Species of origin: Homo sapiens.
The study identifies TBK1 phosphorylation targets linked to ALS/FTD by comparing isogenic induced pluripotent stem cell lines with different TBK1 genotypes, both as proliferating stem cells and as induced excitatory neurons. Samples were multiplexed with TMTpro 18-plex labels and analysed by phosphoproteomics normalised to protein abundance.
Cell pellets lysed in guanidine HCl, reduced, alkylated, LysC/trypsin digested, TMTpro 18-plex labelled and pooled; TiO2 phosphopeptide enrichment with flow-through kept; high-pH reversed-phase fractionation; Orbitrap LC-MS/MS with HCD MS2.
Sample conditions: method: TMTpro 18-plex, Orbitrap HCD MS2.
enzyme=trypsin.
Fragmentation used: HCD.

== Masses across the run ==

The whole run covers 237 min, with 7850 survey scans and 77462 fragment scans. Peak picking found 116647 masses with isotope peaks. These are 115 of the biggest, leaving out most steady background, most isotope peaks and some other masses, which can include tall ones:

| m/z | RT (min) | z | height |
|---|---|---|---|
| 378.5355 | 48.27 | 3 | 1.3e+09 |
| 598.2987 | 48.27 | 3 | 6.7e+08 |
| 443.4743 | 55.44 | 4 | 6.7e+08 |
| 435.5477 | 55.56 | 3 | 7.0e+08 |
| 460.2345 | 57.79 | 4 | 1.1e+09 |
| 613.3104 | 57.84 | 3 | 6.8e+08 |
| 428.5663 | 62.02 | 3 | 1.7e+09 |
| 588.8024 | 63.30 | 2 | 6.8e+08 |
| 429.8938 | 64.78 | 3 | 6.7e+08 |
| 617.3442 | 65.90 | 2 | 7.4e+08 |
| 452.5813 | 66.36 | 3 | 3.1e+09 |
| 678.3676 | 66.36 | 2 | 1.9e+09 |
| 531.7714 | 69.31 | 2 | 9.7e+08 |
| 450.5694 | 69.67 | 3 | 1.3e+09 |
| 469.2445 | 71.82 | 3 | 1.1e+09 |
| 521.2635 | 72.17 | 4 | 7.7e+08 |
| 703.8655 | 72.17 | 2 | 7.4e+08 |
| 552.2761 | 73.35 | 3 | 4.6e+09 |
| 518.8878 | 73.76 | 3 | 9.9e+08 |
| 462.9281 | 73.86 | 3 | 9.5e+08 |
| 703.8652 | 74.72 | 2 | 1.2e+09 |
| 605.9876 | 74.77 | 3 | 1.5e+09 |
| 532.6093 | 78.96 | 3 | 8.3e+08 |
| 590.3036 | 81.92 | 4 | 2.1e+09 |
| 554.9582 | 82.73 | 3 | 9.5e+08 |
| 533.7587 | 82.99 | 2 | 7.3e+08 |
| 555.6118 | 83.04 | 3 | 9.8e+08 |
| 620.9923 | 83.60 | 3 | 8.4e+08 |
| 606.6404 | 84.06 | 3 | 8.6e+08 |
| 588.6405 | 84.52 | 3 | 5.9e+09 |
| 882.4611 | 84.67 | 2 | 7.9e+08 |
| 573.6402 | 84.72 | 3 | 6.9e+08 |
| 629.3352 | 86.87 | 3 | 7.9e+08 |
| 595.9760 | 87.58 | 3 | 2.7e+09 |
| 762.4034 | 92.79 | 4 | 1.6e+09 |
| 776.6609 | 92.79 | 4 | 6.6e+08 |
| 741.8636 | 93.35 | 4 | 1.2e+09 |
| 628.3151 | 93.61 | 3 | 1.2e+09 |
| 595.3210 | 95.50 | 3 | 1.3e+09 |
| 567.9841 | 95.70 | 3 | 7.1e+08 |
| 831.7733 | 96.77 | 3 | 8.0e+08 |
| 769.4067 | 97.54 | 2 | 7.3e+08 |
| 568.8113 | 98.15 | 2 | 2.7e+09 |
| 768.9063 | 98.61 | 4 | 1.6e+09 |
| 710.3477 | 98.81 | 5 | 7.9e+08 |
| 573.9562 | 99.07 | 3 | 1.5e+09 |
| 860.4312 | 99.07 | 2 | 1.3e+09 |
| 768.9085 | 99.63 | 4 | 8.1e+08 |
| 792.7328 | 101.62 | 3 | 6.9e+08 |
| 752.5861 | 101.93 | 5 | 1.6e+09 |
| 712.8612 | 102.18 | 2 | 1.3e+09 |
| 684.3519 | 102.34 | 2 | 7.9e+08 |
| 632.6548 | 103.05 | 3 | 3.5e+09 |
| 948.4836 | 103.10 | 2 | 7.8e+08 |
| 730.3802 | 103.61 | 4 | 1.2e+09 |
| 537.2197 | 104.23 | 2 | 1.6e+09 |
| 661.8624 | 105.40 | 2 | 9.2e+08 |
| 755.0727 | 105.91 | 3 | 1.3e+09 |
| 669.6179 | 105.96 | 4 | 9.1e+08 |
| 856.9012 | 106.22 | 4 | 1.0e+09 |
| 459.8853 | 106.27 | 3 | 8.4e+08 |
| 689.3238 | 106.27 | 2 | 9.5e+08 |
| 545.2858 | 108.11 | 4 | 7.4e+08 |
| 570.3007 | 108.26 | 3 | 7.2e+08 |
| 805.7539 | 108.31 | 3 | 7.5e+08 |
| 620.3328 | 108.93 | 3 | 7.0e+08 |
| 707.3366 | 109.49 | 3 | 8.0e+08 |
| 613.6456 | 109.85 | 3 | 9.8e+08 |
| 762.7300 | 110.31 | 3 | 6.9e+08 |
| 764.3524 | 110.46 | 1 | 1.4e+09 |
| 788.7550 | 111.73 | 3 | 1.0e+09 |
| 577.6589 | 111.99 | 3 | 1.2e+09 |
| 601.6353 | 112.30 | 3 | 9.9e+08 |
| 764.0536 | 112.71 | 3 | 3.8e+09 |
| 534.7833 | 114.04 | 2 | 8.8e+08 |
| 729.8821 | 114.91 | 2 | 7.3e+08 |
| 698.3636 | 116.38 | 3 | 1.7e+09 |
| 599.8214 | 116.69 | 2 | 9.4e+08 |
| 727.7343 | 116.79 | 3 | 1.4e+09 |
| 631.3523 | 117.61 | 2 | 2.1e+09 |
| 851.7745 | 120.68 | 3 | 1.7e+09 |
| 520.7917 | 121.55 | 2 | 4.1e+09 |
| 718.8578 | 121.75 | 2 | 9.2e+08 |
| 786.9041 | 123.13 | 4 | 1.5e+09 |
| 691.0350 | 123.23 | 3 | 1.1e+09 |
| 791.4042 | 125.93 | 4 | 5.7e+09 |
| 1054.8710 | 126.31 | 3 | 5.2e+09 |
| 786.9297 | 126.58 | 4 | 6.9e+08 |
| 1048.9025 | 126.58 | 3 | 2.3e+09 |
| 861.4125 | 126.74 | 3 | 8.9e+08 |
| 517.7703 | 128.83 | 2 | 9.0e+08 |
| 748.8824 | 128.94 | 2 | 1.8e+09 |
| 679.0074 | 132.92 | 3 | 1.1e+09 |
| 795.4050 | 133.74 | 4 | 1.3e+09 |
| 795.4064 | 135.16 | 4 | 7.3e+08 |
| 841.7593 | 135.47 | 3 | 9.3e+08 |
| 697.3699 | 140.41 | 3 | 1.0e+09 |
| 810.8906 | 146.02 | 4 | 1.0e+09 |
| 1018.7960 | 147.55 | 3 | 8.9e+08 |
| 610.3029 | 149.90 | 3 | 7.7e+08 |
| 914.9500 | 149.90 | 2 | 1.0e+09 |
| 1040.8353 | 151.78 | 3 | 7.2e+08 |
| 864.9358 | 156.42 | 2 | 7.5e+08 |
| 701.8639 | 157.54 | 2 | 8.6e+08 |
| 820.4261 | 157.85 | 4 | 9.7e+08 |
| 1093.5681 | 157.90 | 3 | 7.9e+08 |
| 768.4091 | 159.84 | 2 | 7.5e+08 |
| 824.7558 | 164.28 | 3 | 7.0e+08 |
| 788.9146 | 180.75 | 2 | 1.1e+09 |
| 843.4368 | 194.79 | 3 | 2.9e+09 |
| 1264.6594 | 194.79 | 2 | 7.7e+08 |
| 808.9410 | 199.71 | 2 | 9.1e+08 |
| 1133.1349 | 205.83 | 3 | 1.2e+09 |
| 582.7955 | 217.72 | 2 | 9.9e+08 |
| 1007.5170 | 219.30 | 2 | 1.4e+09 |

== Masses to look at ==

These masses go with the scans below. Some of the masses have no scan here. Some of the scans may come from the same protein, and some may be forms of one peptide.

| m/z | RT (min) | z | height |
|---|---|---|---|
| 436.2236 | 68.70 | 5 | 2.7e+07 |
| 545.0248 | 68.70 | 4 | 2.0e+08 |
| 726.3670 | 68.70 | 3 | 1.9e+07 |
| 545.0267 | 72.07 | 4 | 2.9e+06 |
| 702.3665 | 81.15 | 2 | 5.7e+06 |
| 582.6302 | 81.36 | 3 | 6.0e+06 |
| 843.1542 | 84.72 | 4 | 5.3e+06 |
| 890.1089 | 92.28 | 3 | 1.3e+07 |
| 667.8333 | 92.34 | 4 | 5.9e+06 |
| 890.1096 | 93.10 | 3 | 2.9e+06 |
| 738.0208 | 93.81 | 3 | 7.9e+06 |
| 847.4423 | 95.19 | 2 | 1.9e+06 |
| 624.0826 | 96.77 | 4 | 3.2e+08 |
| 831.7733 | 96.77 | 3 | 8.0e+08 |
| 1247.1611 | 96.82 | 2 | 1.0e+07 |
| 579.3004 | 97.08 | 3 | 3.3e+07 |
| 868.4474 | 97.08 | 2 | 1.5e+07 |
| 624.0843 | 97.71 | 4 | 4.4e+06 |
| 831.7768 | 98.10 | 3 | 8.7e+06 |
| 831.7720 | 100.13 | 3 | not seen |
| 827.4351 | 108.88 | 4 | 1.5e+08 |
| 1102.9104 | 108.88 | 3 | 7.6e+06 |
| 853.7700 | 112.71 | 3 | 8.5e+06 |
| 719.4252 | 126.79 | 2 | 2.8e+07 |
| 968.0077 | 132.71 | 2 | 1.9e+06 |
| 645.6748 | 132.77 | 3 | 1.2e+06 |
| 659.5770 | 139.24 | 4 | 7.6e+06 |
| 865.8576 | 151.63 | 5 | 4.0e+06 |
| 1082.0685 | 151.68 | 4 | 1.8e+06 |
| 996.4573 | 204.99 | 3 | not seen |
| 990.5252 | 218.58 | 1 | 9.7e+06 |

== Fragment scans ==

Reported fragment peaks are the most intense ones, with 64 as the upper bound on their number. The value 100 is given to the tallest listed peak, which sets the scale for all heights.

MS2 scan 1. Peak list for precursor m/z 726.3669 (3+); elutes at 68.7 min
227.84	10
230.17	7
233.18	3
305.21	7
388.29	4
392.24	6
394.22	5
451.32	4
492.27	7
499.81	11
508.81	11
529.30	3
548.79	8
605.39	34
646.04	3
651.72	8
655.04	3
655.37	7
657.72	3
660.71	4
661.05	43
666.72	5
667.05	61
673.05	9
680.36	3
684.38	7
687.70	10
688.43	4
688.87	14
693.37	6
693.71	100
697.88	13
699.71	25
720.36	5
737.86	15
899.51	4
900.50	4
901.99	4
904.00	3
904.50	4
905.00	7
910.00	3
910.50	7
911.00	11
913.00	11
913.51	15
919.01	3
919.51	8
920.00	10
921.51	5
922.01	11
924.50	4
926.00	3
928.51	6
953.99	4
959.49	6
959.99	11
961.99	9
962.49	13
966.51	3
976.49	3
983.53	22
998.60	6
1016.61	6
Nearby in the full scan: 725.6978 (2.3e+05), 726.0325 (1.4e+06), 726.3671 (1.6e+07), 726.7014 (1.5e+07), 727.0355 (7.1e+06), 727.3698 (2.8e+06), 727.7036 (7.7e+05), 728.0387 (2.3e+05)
Best match: [TMTpro]-SHSAGRT[Phospho]PGRT[Phospho]PGK[TMTpro] (95%)
From: Cell division cycle protein 20 homolog (CDC20, Q12834)
Fragment assignments: 305.21 -> intact tag | 392.24 -> b1 | 451.32 -> y1 | 492.27 -> b7-H3PO4++ | 499.81 -> y7-H3PO4++ | 529.30 -> b2 | 548.79 -> y7++ | 605.39 -> y3 | 688.43 -> y4-H3PO4 | 693.71 -> parent-H3PO4+++ | 720.36 -> parent-H2O+++ | 737.86 -> b11-H3PO4++ | 900.50 -> b6 | 924.50 -> y5-H2O | 983.53 -> b7-H3PO4 | 998.60 -> y7-H3PO4

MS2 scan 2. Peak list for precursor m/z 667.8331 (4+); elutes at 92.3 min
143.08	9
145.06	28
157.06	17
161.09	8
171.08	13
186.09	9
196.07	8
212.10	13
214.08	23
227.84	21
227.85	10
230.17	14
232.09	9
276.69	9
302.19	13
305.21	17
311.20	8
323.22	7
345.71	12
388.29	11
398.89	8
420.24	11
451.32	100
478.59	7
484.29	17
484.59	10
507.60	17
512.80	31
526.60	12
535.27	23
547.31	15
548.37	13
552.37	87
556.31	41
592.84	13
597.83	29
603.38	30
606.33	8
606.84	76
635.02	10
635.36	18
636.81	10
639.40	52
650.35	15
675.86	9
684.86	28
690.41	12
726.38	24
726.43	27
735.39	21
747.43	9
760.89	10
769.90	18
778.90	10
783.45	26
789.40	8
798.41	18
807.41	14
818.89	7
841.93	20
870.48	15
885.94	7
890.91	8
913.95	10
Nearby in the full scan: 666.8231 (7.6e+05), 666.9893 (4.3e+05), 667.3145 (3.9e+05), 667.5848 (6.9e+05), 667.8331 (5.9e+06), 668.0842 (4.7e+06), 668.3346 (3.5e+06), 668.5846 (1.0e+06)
Best match: [TMTpro]-DDK[TMTpro]GSTSS[Phospho]TSGSSGSSTK[TMTpro] (65%); else [TMTpro]-DDK[TMTpro]GS[Phospho]TSSTSGSSGSSTK[TMTpro] (10%); else [TMTpro]-DDK[TMTpro]GSTSST[Phospho]SGSSGSSTK[TMTpro] (10%); else [TMTpro]-DDK[TMTpro]GSTS[Phospho]STSGSSGSSTK[TMTpro] (5%)
From: SAFB-like transcription modulator (SLTM, Q9NWH9)
Fragment assignments (first sequence): 145.06 -> int. GS | 214.08 -> int. SGS-H2O | 232.09 -> int. SGS | 276.69 -> y2++ | 305.21 -> intact tag | 311.20 -> y3-H2O++ | 420.24 -> b1 | 451.32 -> y1 | 484.29 -> b3++ | 512.80 -> b4++ | 535.27 -> b2 | 547.31 -> b5-H2O++ | 552.37 -> y2 | 556.31 -> b5++ | 597.83 -> b6-H2O++ | 606.84 -> b6++ | 639.40 -> y3 | 650.35 -> b7++ | 684.86 -> b8-H3PO4++ | 726.43 -> y4 | 735.39 -> b9-H3PO4++ | 778.90 -> b10-H3PO4++ | 783.45 -> y5 | 807.41 -> b11-H3PO4++ | 818.89 -> b10-H2O++ | 870.48 -> y6 | 890.91 -> b12-H2O++

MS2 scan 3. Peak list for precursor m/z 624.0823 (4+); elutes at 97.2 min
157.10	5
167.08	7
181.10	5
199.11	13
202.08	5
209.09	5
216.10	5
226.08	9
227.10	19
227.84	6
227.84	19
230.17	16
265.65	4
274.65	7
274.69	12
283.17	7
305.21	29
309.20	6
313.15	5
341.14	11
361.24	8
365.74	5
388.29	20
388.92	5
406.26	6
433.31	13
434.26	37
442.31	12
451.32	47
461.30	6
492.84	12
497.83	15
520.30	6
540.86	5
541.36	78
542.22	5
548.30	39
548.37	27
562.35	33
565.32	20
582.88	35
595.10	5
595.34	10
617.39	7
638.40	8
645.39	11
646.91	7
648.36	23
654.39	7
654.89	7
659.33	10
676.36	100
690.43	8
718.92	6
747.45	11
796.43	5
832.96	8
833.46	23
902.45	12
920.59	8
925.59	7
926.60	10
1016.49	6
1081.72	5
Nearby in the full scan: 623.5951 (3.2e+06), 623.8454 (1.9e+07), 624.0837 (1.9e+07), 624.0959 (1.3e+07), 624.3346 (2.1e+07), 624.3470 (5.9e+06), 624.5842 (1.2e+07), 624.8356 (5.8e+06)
Best match: [TMTpro]-ENQPENSQT[Phospho]PTK[TMTpro]K[TMTpro] (98%)
From: Cell division cycle protein 20 homolog (CDC20, Q12834)
Fragment assignments: 181.10 -> int. PT-H2O | 199.11 -> int. PT | 202.08 -> int. NS | 209.09 -> int. PE-H2O | 216.10 -> int. SQ | 227.10 -> int. PE | 305.21 -> intact tag | 341.14 -> int. PEN | 361.24 -> y4+++ | 406.26 -> a1 | 433.31 -> y1-H2O | 434.26 -> b1 | 442.31 -> y2++ | 451.32 -> y1 | 492.84 -> y3++ | 520.30 -> a2 | 541.36 -> y4++ | 548.30 -> b2 | 582.88 -> y5-H3PO4++ | 646.91 -> y6-H3PO4++ | 648.36 -> a3 | 659.33 -> b3-NH3 | 676.36 -> b3 | 690.43 -> y7-H3PO4++ | 747.45 -> y8-H3PO4++ | 796.43 -> y8++ | 902.45 -> b5 | 1016.49 -> b6 | 1081.72 -> y4

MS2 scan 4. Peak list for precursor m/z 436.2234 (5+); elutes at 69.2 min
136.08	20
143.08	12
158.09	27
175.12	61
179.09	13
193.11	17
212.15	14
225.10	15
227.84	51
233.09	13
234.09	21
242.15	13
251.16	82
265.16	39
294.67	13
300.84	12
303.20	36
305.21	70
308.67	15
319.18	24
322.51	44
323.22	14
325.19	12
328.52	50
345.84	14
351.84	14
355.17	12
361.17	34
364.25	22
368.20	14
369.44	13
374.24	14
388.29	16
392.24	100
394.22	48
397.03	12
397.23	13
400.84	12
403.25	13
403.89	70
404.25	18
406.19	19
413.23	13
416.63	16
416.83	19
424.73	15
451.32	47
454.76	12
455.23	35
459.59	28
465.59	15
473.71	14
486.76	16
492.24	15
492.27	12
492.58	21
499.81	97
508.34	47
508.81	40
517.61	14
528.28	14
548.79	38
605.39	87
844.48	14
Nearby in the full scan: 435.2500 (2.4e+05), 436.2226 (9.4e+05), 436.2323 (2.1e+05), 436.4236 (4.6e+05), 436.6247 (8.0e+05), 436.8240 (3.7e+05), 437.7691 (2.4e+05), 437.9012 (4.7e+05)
Same neutral mass as scan 1, at another charge. Shared peaks include that scan's b1, y1, y3 and y7++.
Best match: [TMTpro]-SHSAGRT[Phospho]PGRT[Phospho]PGK[TMTpro] (90%); else [TMTpro]-SHS[Phospho]AGRTPGRT[Phospho]PGK[TMTpro] (5%)
From: Cell division cycle protein 20 homolog (CDC20, Q12834)
Fragment assignments (first sequence): 265.16 -> b2++ | 300.84 -> b6+++ | 303.20 -> y3++ | 305.21 -> intact tag | 308.67 -> b3++ | 361.17 -> b7+++ | 364.25 -> a1 | 392.24 -> b1 | 416.63 -> parent-H3PO4^5 | 416.83 -> parent-H3PO4^5 isotope | 451.32 -> y1 | 492.27 -> b7-H3PO4++ | 499.81 -> y7-H3PO4++ | 508.34 -> y2 | 548.79 -> y7++ | 605.39 -> y3

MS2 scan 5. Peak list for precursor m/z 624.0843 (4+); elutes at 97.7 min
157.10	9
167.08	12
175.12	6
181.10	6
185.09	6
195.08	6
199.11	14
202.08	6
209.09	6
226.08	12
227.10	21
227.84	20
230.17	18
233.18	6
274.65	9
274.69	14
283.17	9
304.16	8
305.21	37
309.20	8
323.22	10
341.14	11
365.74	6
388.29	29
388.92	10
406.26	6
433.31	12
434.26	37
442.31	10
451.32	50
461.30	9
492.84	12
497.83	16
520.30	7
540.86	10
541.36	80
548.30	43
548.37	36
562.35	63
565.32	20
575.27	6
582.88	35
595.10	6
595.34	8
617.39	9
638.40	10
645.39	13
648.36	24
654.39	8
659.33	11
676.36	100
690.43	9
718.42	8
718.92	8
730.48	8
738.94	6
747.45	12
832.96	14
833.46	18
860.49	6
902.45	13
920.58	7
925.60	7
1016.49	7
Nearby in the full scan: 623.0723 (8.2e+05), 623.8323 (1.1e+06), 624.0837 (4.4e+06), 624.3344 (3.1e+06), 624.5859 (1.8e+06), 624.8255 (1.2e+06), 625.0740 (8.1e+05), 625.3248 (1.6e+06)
Same precursor as scan 3. Recurring here: scan 3's b2, b3, b5, b6, y1, y2++, y3++ and y4++.
Best match: [TMTpro]-ENQPENSQT[Phospho]PTK[TMTpro]K[TMTpro] (95%)
From: Cell division cycle protein 20 homolog (CDC20, Q12834)
Fragment assignments: 181.10 -> int. PT-H2O | 199.11 -> int. PT | 202.08 -> int. NS | 209.09 -> int. PE-H2O | 227.10 -> int. PE | 305.21 -> intact tag | 341.14 -> int. PEN | 406.26 -> a1 | 433.31 -> y1-H2O | 434.26 -> b1 | 442.31 -> y2++ | 451.32 -> y1 | 492.84 -> y3++ | 520.30 -> a2 | 541.36 -> y4++ | 548.30 -> b2 | 582.88 -> y5-H3PO4++ | 648.36 -> a3 | 659.33 -> b3-NH3 | 676.36 -> b3 | 690.43 -> y7-H3PO4++ | 747.45 -> y8-H3PO4++ | 860.49 -> y10-H3PO4++ | 902.45 -> b5 | 1016.49 -> b6

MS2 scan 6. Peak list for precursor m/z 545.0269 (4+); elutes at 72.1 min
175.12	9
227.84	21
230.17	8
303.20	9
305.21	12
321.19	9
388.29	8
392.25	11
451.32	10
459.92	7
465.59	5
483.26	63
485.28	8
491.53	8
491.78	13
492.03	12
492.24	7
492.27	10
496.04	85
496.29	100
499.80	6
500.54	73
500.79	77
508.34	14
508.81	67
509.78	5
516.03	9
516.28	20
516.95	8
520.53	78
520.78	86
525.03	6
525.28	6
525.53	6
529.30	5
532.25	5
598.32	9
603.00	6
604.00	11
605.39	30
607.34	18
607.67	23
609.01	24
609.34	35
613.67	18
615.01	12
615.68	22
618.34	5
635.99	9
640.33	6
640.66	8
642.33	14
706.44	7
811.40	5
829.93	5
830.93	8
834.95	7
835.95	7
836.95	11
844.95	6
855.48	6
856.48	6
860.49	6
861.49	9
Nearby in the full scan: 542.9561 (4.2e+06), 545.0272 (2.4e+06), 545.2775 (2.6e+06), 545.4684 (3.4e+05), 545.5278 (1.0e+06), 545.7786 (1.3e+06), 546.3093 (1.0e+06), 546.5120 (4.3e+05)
Same neutral mass as scan 1, at another charge, but 3 min later. A modification may sit on another residue here, which would move the fragments between the two sites. Recurring here: that scan's b1, b2, y1 and y3.
Best match: [TMTpro]-SHS[Phospho]AGRT[Phospho]PGRTPGK[TMTpro] (90%)
From: Cell division cycle protein 20 homolog (CDC20, Q12834)
Fragment assignments: 303.20 -> y3++ | 305.21 -> intact tag | 392.25 -> b1 | 451.32 -> y1 | 499.80 -> y7-H2O++ | 508.34 -> y2 | 508.81 -> y7++ | 520.53 -> parent-H3PO4++++ | 520.78 -> parent-H3PO4++++ isotope | 529.30 -> b2 | 532.25 -> b7-H3PO4++ | 598.32 -> b3-H3PO4 | 605.39 -> y3 | 706.44 -> y4

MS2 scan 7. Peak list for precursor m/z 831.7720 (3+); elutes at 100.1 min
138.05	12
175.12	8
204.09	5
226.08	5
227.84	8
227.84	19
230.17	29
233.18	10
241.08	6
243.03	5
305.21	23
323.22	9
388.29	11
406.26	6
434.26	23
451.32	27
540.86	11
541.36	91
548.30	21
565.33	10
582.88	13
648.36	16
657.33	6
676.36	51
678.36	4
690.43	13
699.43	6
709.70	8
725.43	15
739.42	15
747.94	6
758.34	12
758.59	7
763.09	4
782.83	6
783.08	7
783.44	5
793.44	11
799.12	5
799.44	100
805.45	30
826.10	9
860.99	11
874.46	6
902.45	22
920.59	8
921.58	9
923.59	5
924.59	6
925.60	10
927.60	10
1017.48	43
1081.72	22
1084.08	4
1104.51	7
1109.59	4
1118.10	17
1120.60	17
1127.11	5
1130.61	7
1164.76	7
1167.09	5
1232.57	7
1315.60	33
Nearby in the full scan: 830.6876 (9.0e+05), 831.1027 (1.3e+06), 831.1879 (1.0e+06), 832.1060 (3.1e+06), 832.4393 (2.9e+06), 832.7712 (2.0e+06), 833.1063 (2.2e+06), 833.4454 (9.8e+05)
The same neutral mass as scan 3, in a different charge state, but 3 min later. The peaks in common include that scan's b1, b2, b3, b5, y1, y4 and y4++.
Best match: [TMTpro]-ENQPENSQT[Phospho]PTK[TMTpro]K[TMTpro] (85%)
From: Cell division cycle protein 20 homolog (CDC20, Q12834)
Fragment assignments: 305.21 -> intact tag | 406.26 -> a1 | 434.26 -> b1 | 451.32 -> y1 | 541.36 -> y4++ | 548.30 -> b2 | 582.88 -> y5-H3PO4++ | 648.36 -> a3 | 676.36 -> b3 | 690.43 -> y7-H3PO4++ | 739.42 -> y7++ | 799.12 -> parent-H3PO4+++ | 826.10 -> parent-NH3+++ | 874.46 -> a5 | 902.45 -> b5 | 1081.72 -> y4 | 1164.76 -> y5-H3PO4

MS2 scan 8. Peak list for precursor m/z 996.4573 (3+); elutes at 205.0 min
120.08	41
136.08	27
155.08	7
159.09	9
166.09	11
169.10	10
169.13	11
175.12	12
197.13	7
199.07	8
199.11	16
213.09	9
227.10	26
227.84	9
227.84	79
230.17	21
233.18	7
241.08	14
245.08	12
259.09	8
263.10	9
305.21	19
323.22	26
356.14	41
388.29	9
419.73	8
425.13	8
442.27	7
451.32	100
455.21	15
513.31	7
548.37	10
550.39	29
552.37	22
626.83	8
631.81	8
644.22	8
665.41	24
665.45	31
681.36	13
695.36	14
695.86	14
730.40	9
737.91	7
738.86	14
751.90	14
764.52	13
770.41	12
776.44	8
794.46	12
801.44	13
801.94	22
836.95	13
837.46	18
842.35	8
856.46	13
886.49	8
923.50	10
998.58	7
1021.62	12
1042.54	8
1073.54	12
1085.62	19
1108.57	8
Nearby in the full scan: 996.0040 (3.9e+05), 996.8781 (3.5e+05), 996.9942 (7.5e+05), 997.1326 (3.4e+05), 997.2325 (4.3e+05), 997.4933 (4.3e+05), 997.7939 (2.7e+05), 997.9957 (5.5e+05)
Best match: [TMTpro]-HAQGGTWYGVDINNEDIADNFEAF (85%)
From: T-complex protein 1 subunit eta (CCT7, Q99832)
Fragment assignments: 120.08 -> imm. F | 136.08 -> imm. Y | 159.09 -> imm. W | 166.09 -> y1 | 305.21 -> intact tag | 419.73 -> b6-H2O++ | 442.27 -> b1 | 513.31 -> b2 | 631.81 -> b9++ | 738.86 -> b11++ | 856.46 -> b6 | 1042.54 -> b7

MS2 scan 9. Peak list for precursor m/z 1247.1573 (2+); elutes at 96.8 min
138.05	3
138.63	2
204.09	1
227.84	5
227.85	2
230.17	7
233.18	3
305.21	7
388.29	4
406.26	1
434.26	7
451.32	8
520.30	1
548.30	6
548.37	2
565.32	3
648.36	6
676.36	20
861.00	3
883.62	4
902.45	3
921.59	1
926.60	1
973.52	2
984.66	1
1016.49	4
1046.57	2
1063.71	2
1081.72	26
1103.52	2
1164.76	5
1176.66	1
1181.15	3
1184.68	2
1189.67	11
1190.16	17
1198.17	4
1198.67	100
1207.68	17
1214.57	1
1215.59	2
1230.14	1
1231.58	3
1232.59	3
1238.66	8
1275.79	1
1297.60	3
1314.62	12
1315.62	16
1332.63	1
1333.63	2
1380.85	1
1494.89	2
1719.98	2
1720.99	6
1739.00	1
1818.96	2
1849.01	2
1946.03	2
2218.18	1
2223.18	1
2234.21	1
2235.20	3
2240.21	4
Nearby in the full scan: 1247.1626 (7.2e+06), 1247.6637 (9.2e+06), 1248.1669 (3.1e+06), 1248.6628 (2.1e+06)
Same neutral mass as scan 3, at another charge and at about the same time. The peaks in common include that scan's b1, b2, b3, b5, b6, y1 and y4.
Best match: [TMTpro]-ENQPENSQT[Phospho]PTK[TMTpro]K[TMTpro] (98%)
From: Cell division cycle protein 20 homolog (CDC20, Q12834)
Fragment assignments: 305.21 -> intact tag | 406.26 -> a1 | 434.26 -> b1 | 451.32 -> y1 | 520.30 -> a2 | 548.30 -> b2 | 648.36 -> a3 | 676.36 -> b3 | 883.62 -> y2 | 902.45 -> b5 | 973.52 -> y11++ | 984.66 -> y3 | 1016.49 -> b6 | 1063.71 -> y4-H2O | 1081.72 -> y4 | 1103.52 -> b7 | 1164.76 -> y5-H3PO4 | 1198.17 -> parent-H3PO4++ | 1231.58 -> b8 | 1232.59 -> b8 isotope | 1238.66 -> parent-NH3++ | 1314.62 -> b9-H3PO4 | 1315.62 -> b9-H3PO4 isotope | 1719.98 -> y10-H3PO4 | 1946.03 -> y11

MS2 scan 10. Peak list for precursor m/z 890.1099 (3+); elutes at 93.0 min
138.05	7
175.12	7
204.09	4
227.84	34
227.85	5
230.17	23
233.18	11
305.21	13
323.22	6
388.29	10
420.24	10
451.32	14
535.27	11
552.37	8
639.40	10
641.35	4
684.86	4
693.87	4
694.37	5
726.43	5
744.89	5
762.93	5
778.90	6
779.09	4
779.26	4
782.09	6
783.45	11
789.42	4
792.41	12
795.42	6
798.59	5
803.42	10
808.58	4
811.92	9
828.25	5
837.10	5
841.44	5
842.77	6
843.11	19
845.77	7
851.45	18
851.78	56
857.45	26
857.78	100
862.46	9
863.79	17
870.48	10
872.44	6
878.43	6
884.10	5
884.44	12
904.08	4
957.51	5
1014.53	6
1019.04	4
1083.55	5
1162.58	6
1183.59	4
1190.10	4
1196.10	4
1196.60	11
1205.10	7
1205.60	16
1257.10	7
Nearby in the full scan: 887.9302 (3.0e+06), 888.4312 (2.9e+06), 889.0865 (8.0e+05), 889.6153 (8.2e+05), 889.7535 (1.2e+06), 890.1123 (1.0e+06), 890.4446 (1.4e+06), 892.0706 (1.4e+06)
Best match: [TMTpro]-DDK[TMTpro]GSTS[Phospho]STSGSSGSSTK[TMTpro] (35%); else [TMTpro]-DDK[TMTpro]GS[Phospho]TSSTSGSSGSSTK[TMTpro] (25%); else [TMTpro]-DDK[TMTpro]GST[Phospho]SSTSGSSGSSTK[TMTpro] (15%); else [TMTpro]-DDK[TMTpro]GSTSSTS[Phospho]GSSGSSTK[TMTpro] (15%)
From: SAFB-like transcription modulator (SLTM, Q9NWH9)
Fragment assignments (first sequence): 305.21 -> intact tag | 420.24 -> b1 | 451.32 -> y1 | 535.27 -> b2 | 552.37 -> y2 | 639.40 -> y3 | 641.35 -> b7-H3PO4++ | 684.86 -> b8-H3PO4++ | 726.43 -> y4 | 778.90 -> b10-H3PO4++ | 783.45 -> y5 | 857.45 -> parent-H3PO4+++ | 870.48 -> y6 | 884.10 -> parent-H2O+++ | 884.44 -> parent-NH3+++ | 957.51 -> y7 | 1014.53 -> y8 | 1083.55 -> y9-H2O

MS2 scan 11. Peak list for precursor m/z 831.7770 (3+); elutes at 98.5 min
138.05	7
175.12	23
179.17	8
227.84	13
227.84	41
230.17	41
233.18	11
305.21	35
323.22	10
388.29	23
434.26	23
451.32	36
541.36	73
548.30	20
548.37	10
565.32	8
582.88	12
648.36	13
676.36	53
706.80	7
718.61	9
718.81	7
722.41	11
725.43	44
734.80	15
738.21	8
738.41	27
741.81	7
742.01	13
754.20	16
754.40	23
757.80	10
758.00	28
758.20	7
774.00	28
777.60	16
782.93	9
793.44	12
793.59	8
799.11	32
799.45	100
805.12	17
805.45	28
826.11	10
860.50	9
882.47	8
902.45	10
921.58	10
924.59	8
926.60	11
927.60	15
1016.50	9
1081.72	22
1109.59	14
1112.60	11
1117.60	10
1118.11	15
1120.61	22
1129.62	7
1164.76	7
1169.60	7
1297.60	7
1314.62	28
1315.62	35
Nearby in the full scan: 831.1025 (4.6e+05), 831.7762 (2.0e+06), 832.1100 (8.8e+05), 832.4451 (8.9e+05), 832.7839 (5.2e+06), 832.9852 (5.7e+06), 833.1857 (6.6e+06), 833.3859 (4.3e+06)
The same neutral mass as scan 5, in a different charge state. The peaks in common include that scan's b1, b2, b3, b5, b6, y1 and y4++.
Best match: [TMTpro]-ENQPENSQT[Phospho]PTK[TMTpro]K[TMTpro] (95%)
From: Cell division cycle protein 20 homolog (CDC20, Q12834)
Fragment assignments: 305.21 -> intact tag | 434.26 -> b1 | 451.32 -> y1 | 541.36 -> y4++ | 548.30 -> b2 | 582.88 -> y5-H3PO4++ | 648.36 -> a3 | 676.36 -> b3 | 799.11 -> parent-H3PO4+++ | 826.11 -> parent-NH3+++ | 860.50 -> y10-H3PO4++ | 902.45 -> b5 | 1016.50 -> b6 | 1081.72 -> y4 | 1164.76 -> y5-H3PO4 | 1314.62 -> b9-H3PO4 | 1315.62 -> b9-H3PO4 isotope

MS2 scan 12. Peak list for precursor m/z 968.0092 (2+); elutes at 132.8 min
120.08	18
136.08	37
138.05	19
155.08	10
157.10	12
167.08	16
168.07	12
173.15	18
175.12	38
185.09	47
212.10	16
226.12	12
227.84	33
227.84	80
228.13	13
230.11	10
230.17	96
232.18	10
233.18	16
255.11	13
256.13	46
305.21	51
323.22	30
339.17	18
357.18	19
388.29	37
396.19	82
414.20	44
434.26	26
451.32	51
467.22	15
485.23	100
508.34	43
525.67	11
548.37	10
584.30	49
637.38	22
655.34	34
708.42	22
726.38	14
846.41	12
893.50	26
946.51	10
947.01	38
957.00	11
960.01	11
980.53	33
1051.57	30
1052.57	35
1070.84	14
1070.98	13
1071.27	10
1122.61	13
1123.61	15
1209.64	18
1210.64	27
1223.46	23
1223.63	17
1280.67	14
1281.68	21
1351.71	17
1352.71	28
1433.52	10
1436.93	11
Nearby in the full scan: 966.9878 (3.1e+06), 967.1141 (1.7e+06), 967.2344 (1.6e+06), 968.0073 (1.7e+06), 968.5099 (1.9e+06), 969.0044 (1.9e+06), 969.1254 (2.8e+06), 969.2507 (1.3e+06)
Best match: [Acetyl]-AAATGAVAASAASGQAEGK[TMTpro] (99%)
From: SAFB-like transcription modulator (SLTM, Q9NWH9)
Fragment assignments: 157.10 -> a2 | 167.08 -> b2-H2O | 185.09 -> b2 | 212.10 -> int. ATG-H2O | 228.13 -> a3 | 230.11 -> int. ATG | 256.13 -> b3 | 305.21 -> intact tag | 339.17 -> b4-H2O | 357.18 -> b4 | 396.19 -> b5-H2O | 414.20 -> b5 | 451.32 -> y1 | 467.22 -> b6-H2O | 485.23 -> b6 | 508.34 -> y2 | 584.30 -> b7 | 637.38 -> y3 | 655.34 -> b8 | 708.42 -> y4 | 726.38 -> b9 | 893.50 -> y6 | 980.53 -> y7 | 1051.57 -> y8 | 1052.57 -> y8 isotope | 1122.61 -> y9 | 1123.61 -> y9 isotope | 1209.64 -> y10 | 1210.64 -> y10 isotope | 1280.67 -> y11 | 1281.68 -> y11 isotope | 1351.71 -> y12

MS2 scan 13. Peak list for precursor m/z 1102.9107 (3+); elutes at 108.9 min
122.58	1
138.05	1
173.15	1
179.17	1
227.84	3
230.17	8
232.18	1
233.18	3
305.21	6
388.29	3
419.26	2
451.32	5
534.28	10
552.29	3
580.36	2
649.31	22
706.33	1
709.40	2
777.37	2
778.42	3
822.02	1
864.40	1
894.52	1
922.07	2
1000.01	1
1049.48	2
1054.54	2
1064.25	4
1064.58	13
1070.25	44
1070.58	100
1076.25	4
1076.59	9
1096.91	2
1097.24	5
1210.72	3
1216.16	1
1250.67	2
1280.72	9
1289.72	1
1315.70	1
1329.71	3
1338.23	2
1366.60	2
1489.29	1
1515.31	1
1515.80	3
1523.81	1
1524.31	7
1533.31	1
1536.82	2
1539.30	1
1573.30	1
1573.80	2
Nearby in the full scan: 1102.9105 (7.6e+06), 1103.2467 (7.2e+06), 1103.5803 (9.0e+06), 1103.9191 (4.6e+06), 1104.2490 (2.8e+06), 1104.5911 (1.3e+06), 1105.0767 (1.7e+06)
Best match: [TMTpro]-NDN[Deamidated]GASGQTSESIK[TMTpro]K[TMTpro]S[Phospho]EEK[TMTpro] (90%)
From: SAFB-like transcription modulator (SLTM, Q9NWH9)
Fragment assignments: 305.21 -> intact tag | 419.26 -> b1 | 451.32 -> y1 | 534.28 -> b2 | 580.36 -> y2 | 649.31 -> b3 | 706.33 -> b4 | 709.40 -> y3 | 777.37 -> b5 | 778.42 -> y4-H3PO4 | 822.02 -> y6-H3PO4++ | 864.40 -> b6 | 922.07 -> y8-H3PO4++ | 1000.01 -> b14++ | 1049.48 -> b8 | 1070.25 -> parent-H3PO4+++ | 1070.58 -> y10-NH3++ | 1096.91 -> parent-H2O+++ | 1097.24 -> parent-NH3+++ | 1210.72 -> y5-H3PO4 | 1216.16 -> b15++ | 1250.67 -> b16-H3PO4++ | 1280.72 -> y16-H3PO4++ | 1329.71 -> y16++ | 1338.23 -> y17-H3PO4++ | 1366.60 -> b11

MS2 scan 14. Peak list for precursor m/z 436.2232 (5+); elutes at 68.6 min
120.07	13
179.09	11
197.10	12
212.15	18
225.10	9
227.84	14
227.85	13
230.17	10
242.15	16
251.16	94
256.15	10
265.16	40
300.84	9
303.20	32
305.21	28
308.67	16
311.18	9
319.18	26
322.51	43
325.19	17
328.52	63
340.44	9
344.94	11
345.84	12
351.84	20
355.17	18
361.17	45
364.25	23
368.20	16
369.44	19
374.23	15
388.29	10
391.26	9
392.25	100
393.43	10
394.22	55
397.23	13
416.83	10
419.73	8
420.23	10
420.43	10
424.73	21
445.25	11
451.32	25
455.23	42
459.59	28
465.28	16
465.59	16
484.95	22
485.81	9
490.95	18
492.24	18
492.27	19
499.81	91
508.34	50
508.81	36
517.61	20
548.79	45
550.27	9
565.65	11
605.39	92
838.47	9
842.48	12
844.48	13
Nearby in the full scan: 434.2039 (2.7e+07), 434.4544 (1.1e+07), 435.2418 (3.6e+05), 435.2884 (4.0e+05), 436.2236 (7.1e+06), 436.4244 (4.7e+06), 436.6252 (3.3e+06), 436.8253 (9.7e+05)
Same neutral mass as scan 1, in a different charge state and at about the same time. The peaks in common include scan 1's b1, y1, y3 and y7++.
Best match: [TMTpro]-SHSAGRT[Phospho]PGRT[Phospho]PGK[TMTpro] (95%)
From: Cell division cycle protein 20 homolog (CDC20, Q12834)
Fragment assignments: 256.15 -> b2-H2O++ | 265.16 -> b2++ | 300.84 -> b6+++ | 303.20 -> y3++ | 305.21 -> intact tag | 308.67 -> b3++ | 311.18 -> int. PGR | 361.17 -> b7+++ | 364.25 -> a1 | 392.25 -> b1 | 451.32 -> y1 | 492.27 -> b7-H3PO4++ | 499.81 -> y7-H3PO4++ | 508.34 -> y2 | 548.79 -> y7++ | 550.27 -> y12+++ | 605.39 -> y3

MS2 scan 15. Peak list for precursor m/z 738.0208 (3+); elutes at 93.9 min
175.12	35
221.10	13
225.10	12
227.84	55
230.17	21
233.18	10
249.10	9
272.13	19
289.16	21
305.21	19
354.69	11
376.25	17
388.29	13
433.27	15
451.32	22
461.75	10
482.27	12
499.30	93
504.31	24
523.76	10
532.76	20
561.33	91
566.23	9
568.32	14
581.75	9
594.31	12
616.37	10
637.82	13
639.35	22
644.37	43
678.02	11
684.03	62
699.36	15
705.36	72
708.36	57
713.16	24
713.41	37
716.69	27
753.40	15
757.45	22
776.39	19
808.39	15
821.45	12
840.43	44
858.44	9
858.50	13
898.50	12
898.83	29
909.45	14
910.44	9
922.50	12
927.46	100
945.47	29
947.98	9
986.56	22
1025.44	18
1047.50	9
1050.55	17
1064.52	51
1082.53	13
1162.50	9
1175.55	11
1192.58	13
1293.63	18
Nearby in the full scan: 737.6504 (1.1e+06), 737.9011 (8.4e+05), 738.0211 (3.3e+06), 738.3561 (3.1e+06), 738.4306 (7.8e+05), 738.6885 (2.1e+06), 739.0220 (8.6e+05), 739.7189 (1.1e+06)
Best match: [TMTpro]-AGAGM[Oxidation]ITQHSSNAS[Phospho]PINR (99%)
From: SAFB-like transcription modulator (SLTM, Q9NWH9)
Fragment assignments: 175.12 -> y1 | 225.10 -> int. HS | 272.13 -> y2-NH3 | 289.16 -> y2 | 305.21 -> intact tag | 376.25 -> b1 | 433.27 -> b2 | 482.27 -> y4-NH3 | 499.30 -> y4 | 504.31 -> b3 | 532.76 -> y10-H3PO4++ | 561.33 -> b4 | 568.32 -> y5-H3PO4 | 581.75 -> y10++ | 594.31 -> b9++ | 637.82 -> b10++ | 639.35 -> y6-H3PO4 | 644.37 -> b5-CH4SO | 705.36 -> parent-H3PO4+++ | 708.36 -> b5 | 716.69 -> parent-CH4SO+++ | 753.40 -> y7-H3PO4 | 757.45 -> b6-CH4SO | 808.39 -> b14-H3PO4++ | 821.45 -> b6 | 840.43 -> y8-H3PO4 | 858.50 -> b7-CH4SO | 922.50 -> b7 | 927.46 -> y9-H3PO4 | 986.56 -> b8-CH4SO | 1025.44 -> y9 | 1050.55 -> b8 | 1064.52 -> y10-H3PO4 | 1162.50 -> y10 | 1192.58 -> y11-H3PO4 | 1293.63 -> y12-H3PO4

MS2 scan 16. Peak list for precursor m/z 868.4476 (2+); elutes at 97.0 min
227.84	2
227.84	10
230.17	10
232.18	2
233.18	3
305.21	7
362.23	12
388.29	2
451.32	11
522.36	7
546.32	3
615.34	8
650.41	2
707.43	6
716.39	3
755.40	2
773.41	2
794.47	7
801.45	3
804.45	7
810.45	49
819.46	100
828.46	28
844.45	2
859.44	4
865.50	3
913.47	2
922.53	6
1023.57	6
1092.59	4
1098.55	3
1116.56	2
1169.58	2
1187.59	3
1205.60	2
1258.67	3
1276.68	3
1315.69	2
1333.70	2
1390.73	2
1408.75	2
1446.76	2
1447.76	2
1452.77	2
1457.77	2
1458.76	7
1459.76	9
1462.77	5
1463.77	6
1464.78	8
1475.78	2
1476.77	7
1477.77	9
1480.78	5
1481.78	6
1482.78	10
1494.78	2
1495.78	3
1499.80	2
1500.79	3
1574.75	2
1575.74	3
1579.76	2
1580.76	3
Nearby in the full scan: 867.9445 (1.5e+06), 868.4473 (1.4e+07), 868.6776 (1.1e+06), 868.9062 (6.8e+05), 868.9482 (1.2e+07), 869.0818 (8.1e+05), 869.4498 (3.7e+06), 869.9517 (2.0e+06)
Best match: [TMTpro]-GPSS[Phospho]TGASGQAK[TMTpro] (98%)
From: SAFB-like transcription modulator (SLTM, Q9NWH9)
Fragment assignments: 305.21 -> intact tag | 362.23 -> b1 | 451.32 -> y1 | 522.36 -> y2 | 546.32 -> b3 | 615.34 -> b4-H3PO4 | 650.41 -> y3 | 707.43 -> y4 | 716.39 -> b5-H3PO4 | 773.41 -> b6-H3PO4 | 794.47 -> y5 | 819.46 -> parent-H3PO4++ | 844.45 -> b7-H3PO4 | 859.44 -> parent-H2O++ | 865.50 -> y6 | 922.53 -> y7 | 1023.57 -> y8 | 1092.59 -> y9-H3PO4 | 1116.56 -> b10-H3PO4 | 1187.59 -> b11-H3PO4 | 1276.68 -> y11-H3PO4

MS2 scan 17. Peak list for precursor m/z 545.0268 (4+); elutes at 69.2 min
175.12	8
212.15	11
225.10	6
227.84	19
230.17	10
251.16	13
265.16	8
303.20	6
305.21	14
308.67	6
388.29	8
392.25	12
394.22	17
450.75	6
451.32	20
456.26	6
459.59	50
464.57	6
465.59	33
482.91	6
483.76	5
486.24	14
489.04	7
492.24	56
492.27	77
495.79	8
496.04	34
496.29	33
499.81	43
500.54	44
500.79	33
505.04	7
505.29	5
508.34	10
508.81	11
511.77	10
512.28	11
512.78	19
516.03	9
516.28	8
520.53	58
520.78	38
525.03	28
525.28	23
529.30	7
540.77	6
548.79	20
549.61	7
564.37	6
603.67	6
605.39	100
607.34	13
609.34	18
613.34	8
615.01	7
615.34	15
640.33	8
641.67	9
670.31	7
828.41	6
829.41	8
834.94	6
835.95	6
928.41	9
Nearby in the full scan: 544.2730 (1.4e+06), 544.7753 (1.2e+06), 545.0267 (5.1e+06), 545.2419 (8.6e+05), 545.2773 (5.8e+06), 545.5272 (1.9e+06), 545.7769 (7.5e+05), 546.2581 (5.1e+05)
Same precursor as scan 6, but 3 min earlier. A modification may sit on another residue here, which would move the fragments between the two sites. Shared peaks include scan 6's b1, b2, y1, y2, y3 and y3++.
Best match: [TMTpro]-SHSAGRT[Phospho]PGRT[Phospho]PGK[TMTpro] (99%)
From: Cell division cycle protein 20 homolog (CDC20, Q12834)
Fragment assignments: 265.16 -> b2++ | 303.20 -> y3++ | 305.21 -> intact tag | 308.67 -> b3++ | 392.25 -> b1 | 450.75 -> b6++ | 451.32 -> y1 | 464.57 -> b10+++ | 492.27 -> b7-H3PO4++ | 499.81 -> y7-H3PO4++ | 508.34 -> y2 | 520.53 -> parent-H3PO4++++ | 520.78 -> parent-H3PO4++++ isotope | 529.30 -> b2 | 540.77 -> parent-NH3++++ | 548.79 -> y7++ | 605.39 -> y3

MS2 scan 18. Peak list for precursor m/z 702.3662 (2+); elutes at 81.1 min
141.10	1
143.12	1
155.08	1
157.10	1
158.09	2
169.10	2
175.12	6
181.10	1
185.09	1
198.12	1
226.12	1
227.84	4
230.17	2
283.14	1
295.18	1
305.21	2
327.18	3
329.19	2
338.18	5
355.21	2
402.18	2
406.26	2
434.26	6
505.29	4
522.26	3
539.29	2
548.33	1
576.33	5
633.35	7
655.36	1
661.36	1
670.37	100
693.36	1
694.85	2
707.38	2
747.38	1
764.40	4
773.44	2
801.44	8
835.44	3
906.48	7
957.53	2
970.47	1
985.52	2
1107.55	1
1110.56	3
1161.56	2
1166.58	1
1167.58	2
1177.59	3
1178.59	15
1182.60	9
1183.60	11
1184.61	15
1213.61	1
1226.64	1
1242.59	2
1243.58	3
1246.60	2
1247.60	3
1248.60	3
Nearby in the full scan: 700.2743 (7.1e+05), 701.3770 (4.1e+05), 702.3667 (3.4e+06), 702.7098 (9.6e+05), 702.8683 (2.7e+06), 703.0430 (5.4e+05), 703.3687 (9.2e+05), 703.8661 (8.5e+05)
Best match: [TMTpro]-EAAGPAPSPM[Oxidation]R (99%)
From: Cell division cycle protein 20 homolog (CDC20, Q12834)
Fragment assignments: 158.09 -> y1-NH3 | 175.12 -> y1 | 305.21 -> intact tag | 355.21 -> y3-CH4SO | 402.18 -> y3-NH3 | 406.26 -> a1 | 434.26 -> b1 | 505.29 -> b2 | 539.29 -> y5-CH4SO | 548.33 -> a3 | 576.33 -> b3 | 633.35 -> b4 | 670.37 -> parent-CH4SO++ | 693.36 -> parent-H2O++ | 707.38 -> y7-CH4SO | 764.40 -> y8-CH4SO | 773.44 -> a6 | 801.44 -> b6 | 835.44 -> y9-CH4SO | 906.48 -> y10-CH4SO | 957.53 -> a8 | 970.47 -> y10 | 985.52 -> b8

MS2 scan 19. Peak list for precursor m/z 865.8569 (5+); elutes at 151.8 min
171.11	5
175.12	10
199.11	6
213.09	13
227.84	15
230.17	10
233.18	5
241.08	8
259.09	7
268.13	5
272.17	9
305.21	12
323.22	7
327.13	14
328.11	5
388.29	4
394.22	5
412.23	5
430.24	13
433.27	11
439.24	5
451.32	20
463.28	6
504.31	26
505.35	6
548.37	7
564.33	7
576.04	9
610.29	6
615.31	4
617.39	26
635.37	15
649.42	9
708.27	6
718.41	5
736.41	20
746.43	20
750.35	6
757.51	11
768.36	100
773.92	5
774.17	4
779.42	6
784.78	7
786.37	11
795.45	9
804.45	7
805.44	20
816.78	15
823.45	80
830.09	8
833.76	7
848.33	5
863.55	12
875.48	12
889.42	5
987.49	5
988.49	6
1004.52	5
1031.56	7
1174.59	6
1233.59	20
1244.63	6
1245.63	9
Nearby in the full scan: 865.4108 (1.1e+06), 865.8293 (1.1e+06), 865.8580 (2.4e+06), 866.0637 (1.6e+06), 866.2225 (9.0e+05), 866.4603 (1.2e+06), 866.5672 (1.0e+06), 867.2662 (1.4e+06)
Best match: [TMTpro]-QAIEEEGGDPDNIELT[Phospho]VSTDTPN[Deamidated]K[TMTpro]K[TMTpro]PTK[TMTpro] with an M+1 precursor (85%)
From: SAFB-like transcription modulator (SLTM, Q9NWH9)
Fragment assignments: 305.21 -> intact tag | 327.13 -> int. PDN | 328.11 -> int. DPD | 433.27 -> b1 | 451.32 -> y1 | 504.31 -> b2 | 505.35 -> y5+++ | 576.04 -> y7+++ | 617.39 -> b3 | 649.42 -> y3 | 746.43 -> b4 | 757.51 -> y5++ | 863.55 -> y7++ | 875.48 -> b5 | 987.49 -> b6-NH3 | 988.49 -> b6-NH3 isotope | 1004.52 -> b6 | 1233.59 -> b9

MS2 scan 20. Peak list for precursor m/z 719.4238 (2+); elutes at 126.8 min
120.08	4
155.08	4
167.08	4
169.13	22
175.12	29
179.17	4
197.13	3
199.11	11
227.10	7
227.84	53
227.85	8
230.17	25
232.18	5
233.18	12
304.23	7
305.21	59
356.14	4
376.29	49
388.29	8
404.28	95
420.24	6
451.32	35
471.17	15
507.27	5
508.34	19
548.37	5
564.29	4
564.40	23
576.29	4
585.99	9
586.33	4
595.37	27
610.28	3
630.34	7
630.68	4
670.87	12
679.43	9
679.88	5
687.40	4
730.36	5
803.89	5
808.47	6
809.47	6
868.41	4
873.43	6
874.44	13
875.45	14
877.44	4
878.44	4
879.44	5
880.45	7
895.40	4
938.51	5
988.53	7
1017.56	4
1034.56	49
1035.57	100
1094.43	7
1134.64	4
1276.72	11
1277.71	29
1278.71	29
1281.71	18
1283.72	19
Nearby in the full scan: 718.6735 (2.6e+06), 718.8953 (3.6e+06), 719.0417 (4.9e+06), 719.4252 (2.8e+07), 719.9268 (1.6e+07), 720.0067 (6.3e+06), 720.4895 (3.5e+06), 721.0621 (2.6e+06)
Best match: [TMTpro]-VPEEDLK[TMTpro] (99%)
From: T-complex protein 1 subunit eta (CCT7, Q99832)
Fragment assignments: 305.21 -> intact tag | 356.14 -> int. PEE | 376.29 -> a1 | 404.28 -> b1 | 451.32 -> y1 | 471.17 -> int. PEED | 564.40 -> y2 | 679.43 -> y3 | 808.47 -> y4 | 809.47 -> y4 isotope | 874.44 -> b5 | 1034.56 -> y6

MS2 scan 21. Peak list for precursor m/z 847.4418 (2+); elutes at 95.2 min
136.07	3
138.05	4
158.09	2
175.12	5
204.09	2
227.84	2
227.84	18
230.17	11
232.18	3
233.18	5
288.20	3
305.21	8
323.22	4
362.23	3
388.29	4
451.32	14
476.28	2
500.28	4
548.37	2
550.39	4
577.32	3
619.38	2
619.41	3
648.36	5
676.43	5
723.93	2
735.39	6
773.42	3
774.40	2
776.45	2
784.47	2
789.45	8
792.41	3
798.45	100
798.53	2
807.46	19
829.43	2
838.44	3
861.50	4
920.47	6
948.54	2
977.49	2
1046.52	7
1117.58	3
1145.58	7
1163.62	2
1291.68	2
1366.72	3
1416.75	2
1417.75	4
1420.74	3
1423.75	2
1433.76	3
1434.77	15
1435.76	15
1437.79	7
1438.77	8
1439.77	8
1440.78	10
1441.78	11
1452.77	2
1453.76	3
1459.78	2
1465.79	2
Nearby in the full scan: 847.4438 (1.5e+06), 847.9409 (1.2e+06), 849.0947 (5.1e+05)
Best match: [TMTpro]-GGGTASGQGS[Phospho]VK[TMTpro] (99%)
From: Mediator of RNA polymerase II transcription subunit 13-like (MED13L, Q71F56)
Fragment assignments: 305.21 -> intact tag | 362.23 -> b1 | 451.32 -> y1 | 476.28 -> b3 | 550.39 -> y2 | 577.32 -> b4 | 619.41 -> y3-H3PO4 | 648.36 -> b5 | 676.43 -> y4-H3PO4 | 735.39 -> b6 | 774.40 -> y4 | 792.41 -> b7 | 798.45 -> parent-H3PO4++ | 838.44 -> parent-H2O++ | 861.50 -> y6-H3PO4 | 920.47 -> b8 | 948.54 -> y7-H3PO4 | 977.49 -> b9 | 1046.52 -> y7 | 1145.58 -> b11-H3PO4

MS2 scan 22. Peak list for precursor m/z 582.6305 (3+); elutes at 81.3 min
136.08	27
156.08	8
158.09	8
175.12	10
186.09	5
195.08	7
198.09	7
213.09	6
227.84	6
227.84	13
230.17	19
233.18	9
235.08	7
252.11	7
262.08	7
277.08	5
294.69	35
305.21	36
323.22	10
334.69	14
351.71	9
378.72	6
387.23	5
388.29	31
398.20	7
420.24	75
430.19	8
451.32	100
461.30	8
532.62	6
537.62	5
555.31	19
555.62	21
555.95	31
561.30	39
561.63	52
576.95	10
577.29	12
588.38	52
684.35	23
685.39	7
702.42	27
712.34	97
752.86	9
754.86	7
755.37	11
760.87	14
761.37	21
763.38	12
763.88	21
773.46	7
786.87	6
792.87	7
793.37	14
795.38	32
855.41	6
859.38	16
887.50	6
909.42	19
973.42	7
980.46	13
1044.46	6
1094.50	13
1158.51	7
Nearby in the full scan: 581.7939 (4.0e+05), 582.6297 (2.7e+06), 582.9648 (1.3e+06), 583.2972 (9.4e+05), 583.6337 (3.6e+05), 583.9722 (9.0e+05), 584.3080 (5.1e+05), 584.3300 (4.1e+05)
Best match: [TMTpro]-DYEM[Oxidation]NANHK[TMTpro] (99%)
From: SAFB-like transcription modulator (SLTM, Q9NWH9)
Fragment assignments: 136.08 -> imm. Y | 158.09 -> int. NA-CO | 186.09 -> int. NA | 252.11 -> int. NH | 262.08 -> int. M[Oxidation]N | 277.08 -> int. EM[Oxidation] | 294.69 -> y2++ | 305.21 -> intact tag | 351.71 -> y3++ | 378.72 -> y4-NH3++ | 387.23 -> y4++ | 420.24 -> b1 | 451.32 -> y1 | 555.31 -> a2 | 561.30 -> parent-CH4SO+++ | 561.63 -> parent-CH4SO+++ isotope | 576.95 -> parent-NH3+++ | 577.29 -> parent-NH3+++ isotope | 588.38 -> y2 | 684.35 -> a3 | 685.39 -> y3-NH3 | 702.42 -> y3 | 712.34 -> b3 | 773.46 -> y4 | 795.38 -> b4-CH4SO | 859.38 -> b4 | 887.50 -> y5 | 909.42 -> b5-CH4SO | 973.42 -> b5 | 980.46 -> b6-CH4SO | 1044.46 -> b6 | 1094.50 -> b7-CH4SO | 1158.51 -> b7

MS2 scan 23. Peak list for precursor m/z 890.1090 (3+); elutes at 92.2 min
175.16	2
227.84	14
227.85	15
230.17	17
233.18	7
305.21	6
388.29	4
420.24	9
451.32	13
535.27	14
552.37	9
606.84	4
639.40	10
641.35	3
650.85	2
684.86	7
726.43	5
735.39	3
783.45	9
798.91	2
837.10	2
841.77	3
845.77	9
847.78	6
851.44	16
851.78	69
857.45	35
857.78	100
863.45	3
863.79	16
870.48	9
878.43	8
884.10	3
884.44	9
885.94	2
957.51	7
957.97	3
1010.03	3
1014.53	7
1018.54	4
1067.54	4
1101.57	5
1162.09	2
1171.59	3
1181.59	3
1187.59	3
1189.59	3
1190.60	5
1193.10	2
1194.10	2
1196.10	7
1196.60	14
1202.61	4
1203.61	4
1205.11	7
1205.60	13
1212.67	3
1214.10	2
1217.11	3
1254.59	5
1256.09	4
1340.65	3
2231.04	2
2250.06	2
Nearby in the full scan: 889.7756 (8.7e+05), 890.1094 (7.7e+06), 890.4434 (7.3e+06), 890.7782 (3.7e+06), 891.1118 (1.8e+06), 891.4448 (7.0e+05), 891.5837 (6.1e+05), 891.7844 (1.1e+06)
Best match: [TMTpro]-DDK[TMTpro]GSTS[Phospho]STSGSSGSSTK[TMTpro] (90%); else [TMTpro]-DDK[TMTpro]GSTSS[Phospho]TSGSSGSSTK[TMTpro] (5%)
From: SAFB-like transcription modulator (SLTM, Q9NWH9)
Fragment assignments (first sequence): 305.21 -> intact tag | 420.24 -> b1 | 451.32 -> y1 | 535.27 -> b2 | 552.37 -> y2 | 606.84 -> b6++ | 639.40 -> y3 | 641.35 -> b7-H3PO4++ | 684.86 -> b8-H3PO4++ | 726.43 -> y4 | 735.39 -> b9-H3PO4++ | 783.45 -> y5 | 857.45 -> parent-H3PO4+++ | 857.78 -> parent-H3PO4+++ isotope | 870.48 -> y6 | 884.10 -> parent-H2O+++ | 884.44 -> parent-NH3+++ | 957.51 -> y7 | 1014.53 -> y8 | 1018.54 -> y16-H3PO4++ | 1101.57 -> y9 | 1202.61 -> y10 | 1203.61 -> y10 isotope | 1212.67 -> b6 | 2231.04 -> y17-H2O

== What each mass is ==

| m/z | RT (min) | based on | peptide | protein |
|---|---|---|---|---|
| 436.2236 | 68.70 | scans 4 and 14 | [TMTpro]-SHSAGRT[Phospho]PGRT[Phospho]PGK[TMTpro] | CDC20 |
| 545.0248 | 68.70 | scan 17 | [TMTpro]-SHSAGRT[Phospho]PGRT[Phospho]PGK[TMTpro] | CDC20 |
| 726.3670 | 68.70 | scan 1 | [TMTpro]-SHSAGRT[Phospho]PGRT[Phospho]PGK[TMTpro] | CDC20 |
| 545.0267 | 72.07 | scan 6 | [TMTpro]-SHS[Phospho]AGRT[Phospho]PGRTPGK[TMTpro] | CDC20 |
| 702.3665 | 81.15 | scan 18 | [TMTpro]-EAAGPAPSPM[Oxidation]R | CDC20 |
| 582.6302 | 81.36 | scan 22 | [TMTpro]-DYEM[Oxidation]NANHK[TMTpro] | SLTM |
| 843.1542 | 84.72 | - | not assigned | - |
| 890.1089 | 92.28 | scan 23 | [TMTpro]-DDK[TMTpro]GSTS[Phospho]STSGSSGSSTK[TMTpro] (site uncertain) | SLTM |
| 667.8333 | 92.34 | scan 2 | [TMTpro]-DDK[TMTpro]GSTSS[Phospho]TSGSSGSSTK[TMTpro] (site uncertain) | SLTM |
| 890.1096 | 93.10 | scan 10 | [TMTpro]-DDK[TMTpro]GSTS[Phospho]STSGSSGSSTK[TMTpro] (site uncertain) | SLTM |
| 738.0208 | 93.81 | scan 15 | [TMTpro]-AGAGM[Oxidation]ITQHSSNAS[Phospho]PINR | SLTM |
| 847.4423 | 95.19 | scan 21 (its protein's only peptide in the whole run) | [TMTpro]-GGGTASGQGS[Phospho]VK[TMTpro] | MED13L (rests on one peptide) |
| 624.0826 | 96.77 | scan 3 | [TMTpro]-ENQPENSQT[Phospho]PTK[TMTpro]K[TMTpro] | CDC20 |
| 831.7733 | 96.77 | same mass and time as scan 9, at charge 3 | [TMTpro]-ENQPENSQT[Phospho]PTK[TMTpro]K[TMTpro] | CDC20 |
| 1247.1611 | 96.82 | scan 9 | [TMTpro]-ENQPENSQT[Phospho]PTK[TMTpro]K[TMTpro] | CDC20 |
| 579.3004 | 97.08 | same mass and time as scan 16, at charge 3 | [TMTpro]-GPSS[Phospho]TGASGQAK[TMTpro] | SLTM |
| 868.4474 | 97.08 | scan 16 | [TMTpro]-GPSS[Phospho]TGASGQAK[TMTpro] | SLTM |
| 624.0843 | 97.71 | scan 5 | [TMTpro]-ENQPENSQT[Phospho]PTK[TMTpro]K[TMTpro] | CDC20 |
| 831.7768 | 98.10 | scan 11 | [TMTpro]-ENQPENSQT[Phospho]PTK[TMTpro]K[TMTpro] | CDC20 |
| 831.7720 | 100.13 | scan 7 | [TMTpro]-ENQPENSQT[Phospho]PTK[TMTpro]K[TMTpro] | CDC20 |
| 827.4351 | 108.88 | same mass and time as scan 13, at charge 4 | [TMTpro]-NDN[Deamidated]GASGQTSESIK[TMTpro]K[TMTpro]S[Phospho]EEK[TMTpro] | SLTM |
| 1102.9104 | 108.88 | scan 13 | [TMTpro]-NDN[Deamidated]GASGQTSESIK[TMTpro]K[TMTpro]S[Phospho]EEK[TMTpro] | SLTM |
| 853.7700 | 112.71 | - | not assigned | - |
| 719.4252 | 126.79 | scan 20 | [TMTpro]-VPEEDLK[TMTpro] | CCT7 |
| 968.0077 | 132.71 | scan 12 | [Acetyl]-AAATGAVAASAASGQAEGK[TMTpro] | SLTM |
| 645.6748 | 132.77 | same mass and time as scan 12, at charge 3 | [Acetyl]-AAATGAVAASAASGQAEGK[TMTpro] | SLTM |
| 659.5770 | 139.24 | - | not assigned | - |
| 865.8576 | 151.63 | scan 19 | [TMTpro]-QAIEEEGGDPDNIELT[Phospho]VSTDTPN[Deamidated]K[TMTpro]K[TMTpro]PTK[TMTpro] with an M+1 precursor | SLTM |
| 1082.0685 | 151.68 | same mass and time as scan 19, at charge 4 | [TMTpro]-QAIEEEGGDPDNIELT[Phospho]VSTDTPN[Deamidated]K[TMTpro]K[TMTpro]PTK[TMTpro] with an M+1 precursor | SLTM |
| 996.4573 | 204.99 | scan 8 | [TMTpro]-HAQGGTWYGVDINNEDIADNFEAF | CCT7 |
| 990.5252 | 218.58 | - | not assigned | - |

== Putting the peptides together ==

- Scans 1, 3, 4, 5, 6, 7, 9, 11, 14, 17 and 18: 3 peptides of Cell division cycle protein 20 homolog (CDC20, Q12834). These scans cover residues 34-44, 49-62 and 98-110 of its 499 residues.
- Scans 2, 10, 12, 13, 15, 16, 19, 22 and 23: 7 peptides of SAFB-like transcription modulator (SLTM, Q9NWH9). These scans cover residues 2-20, 54-81, 296-304, 341-352, 367-384, 528-546 and 989-1006 of its 1034 residues.
- Scans 8 and 20: 2 peptides of T-complex protein 1 subunit eta (CCT7, Q99832). These scans cover residues 314-320 and 468-491 of its 543 residues.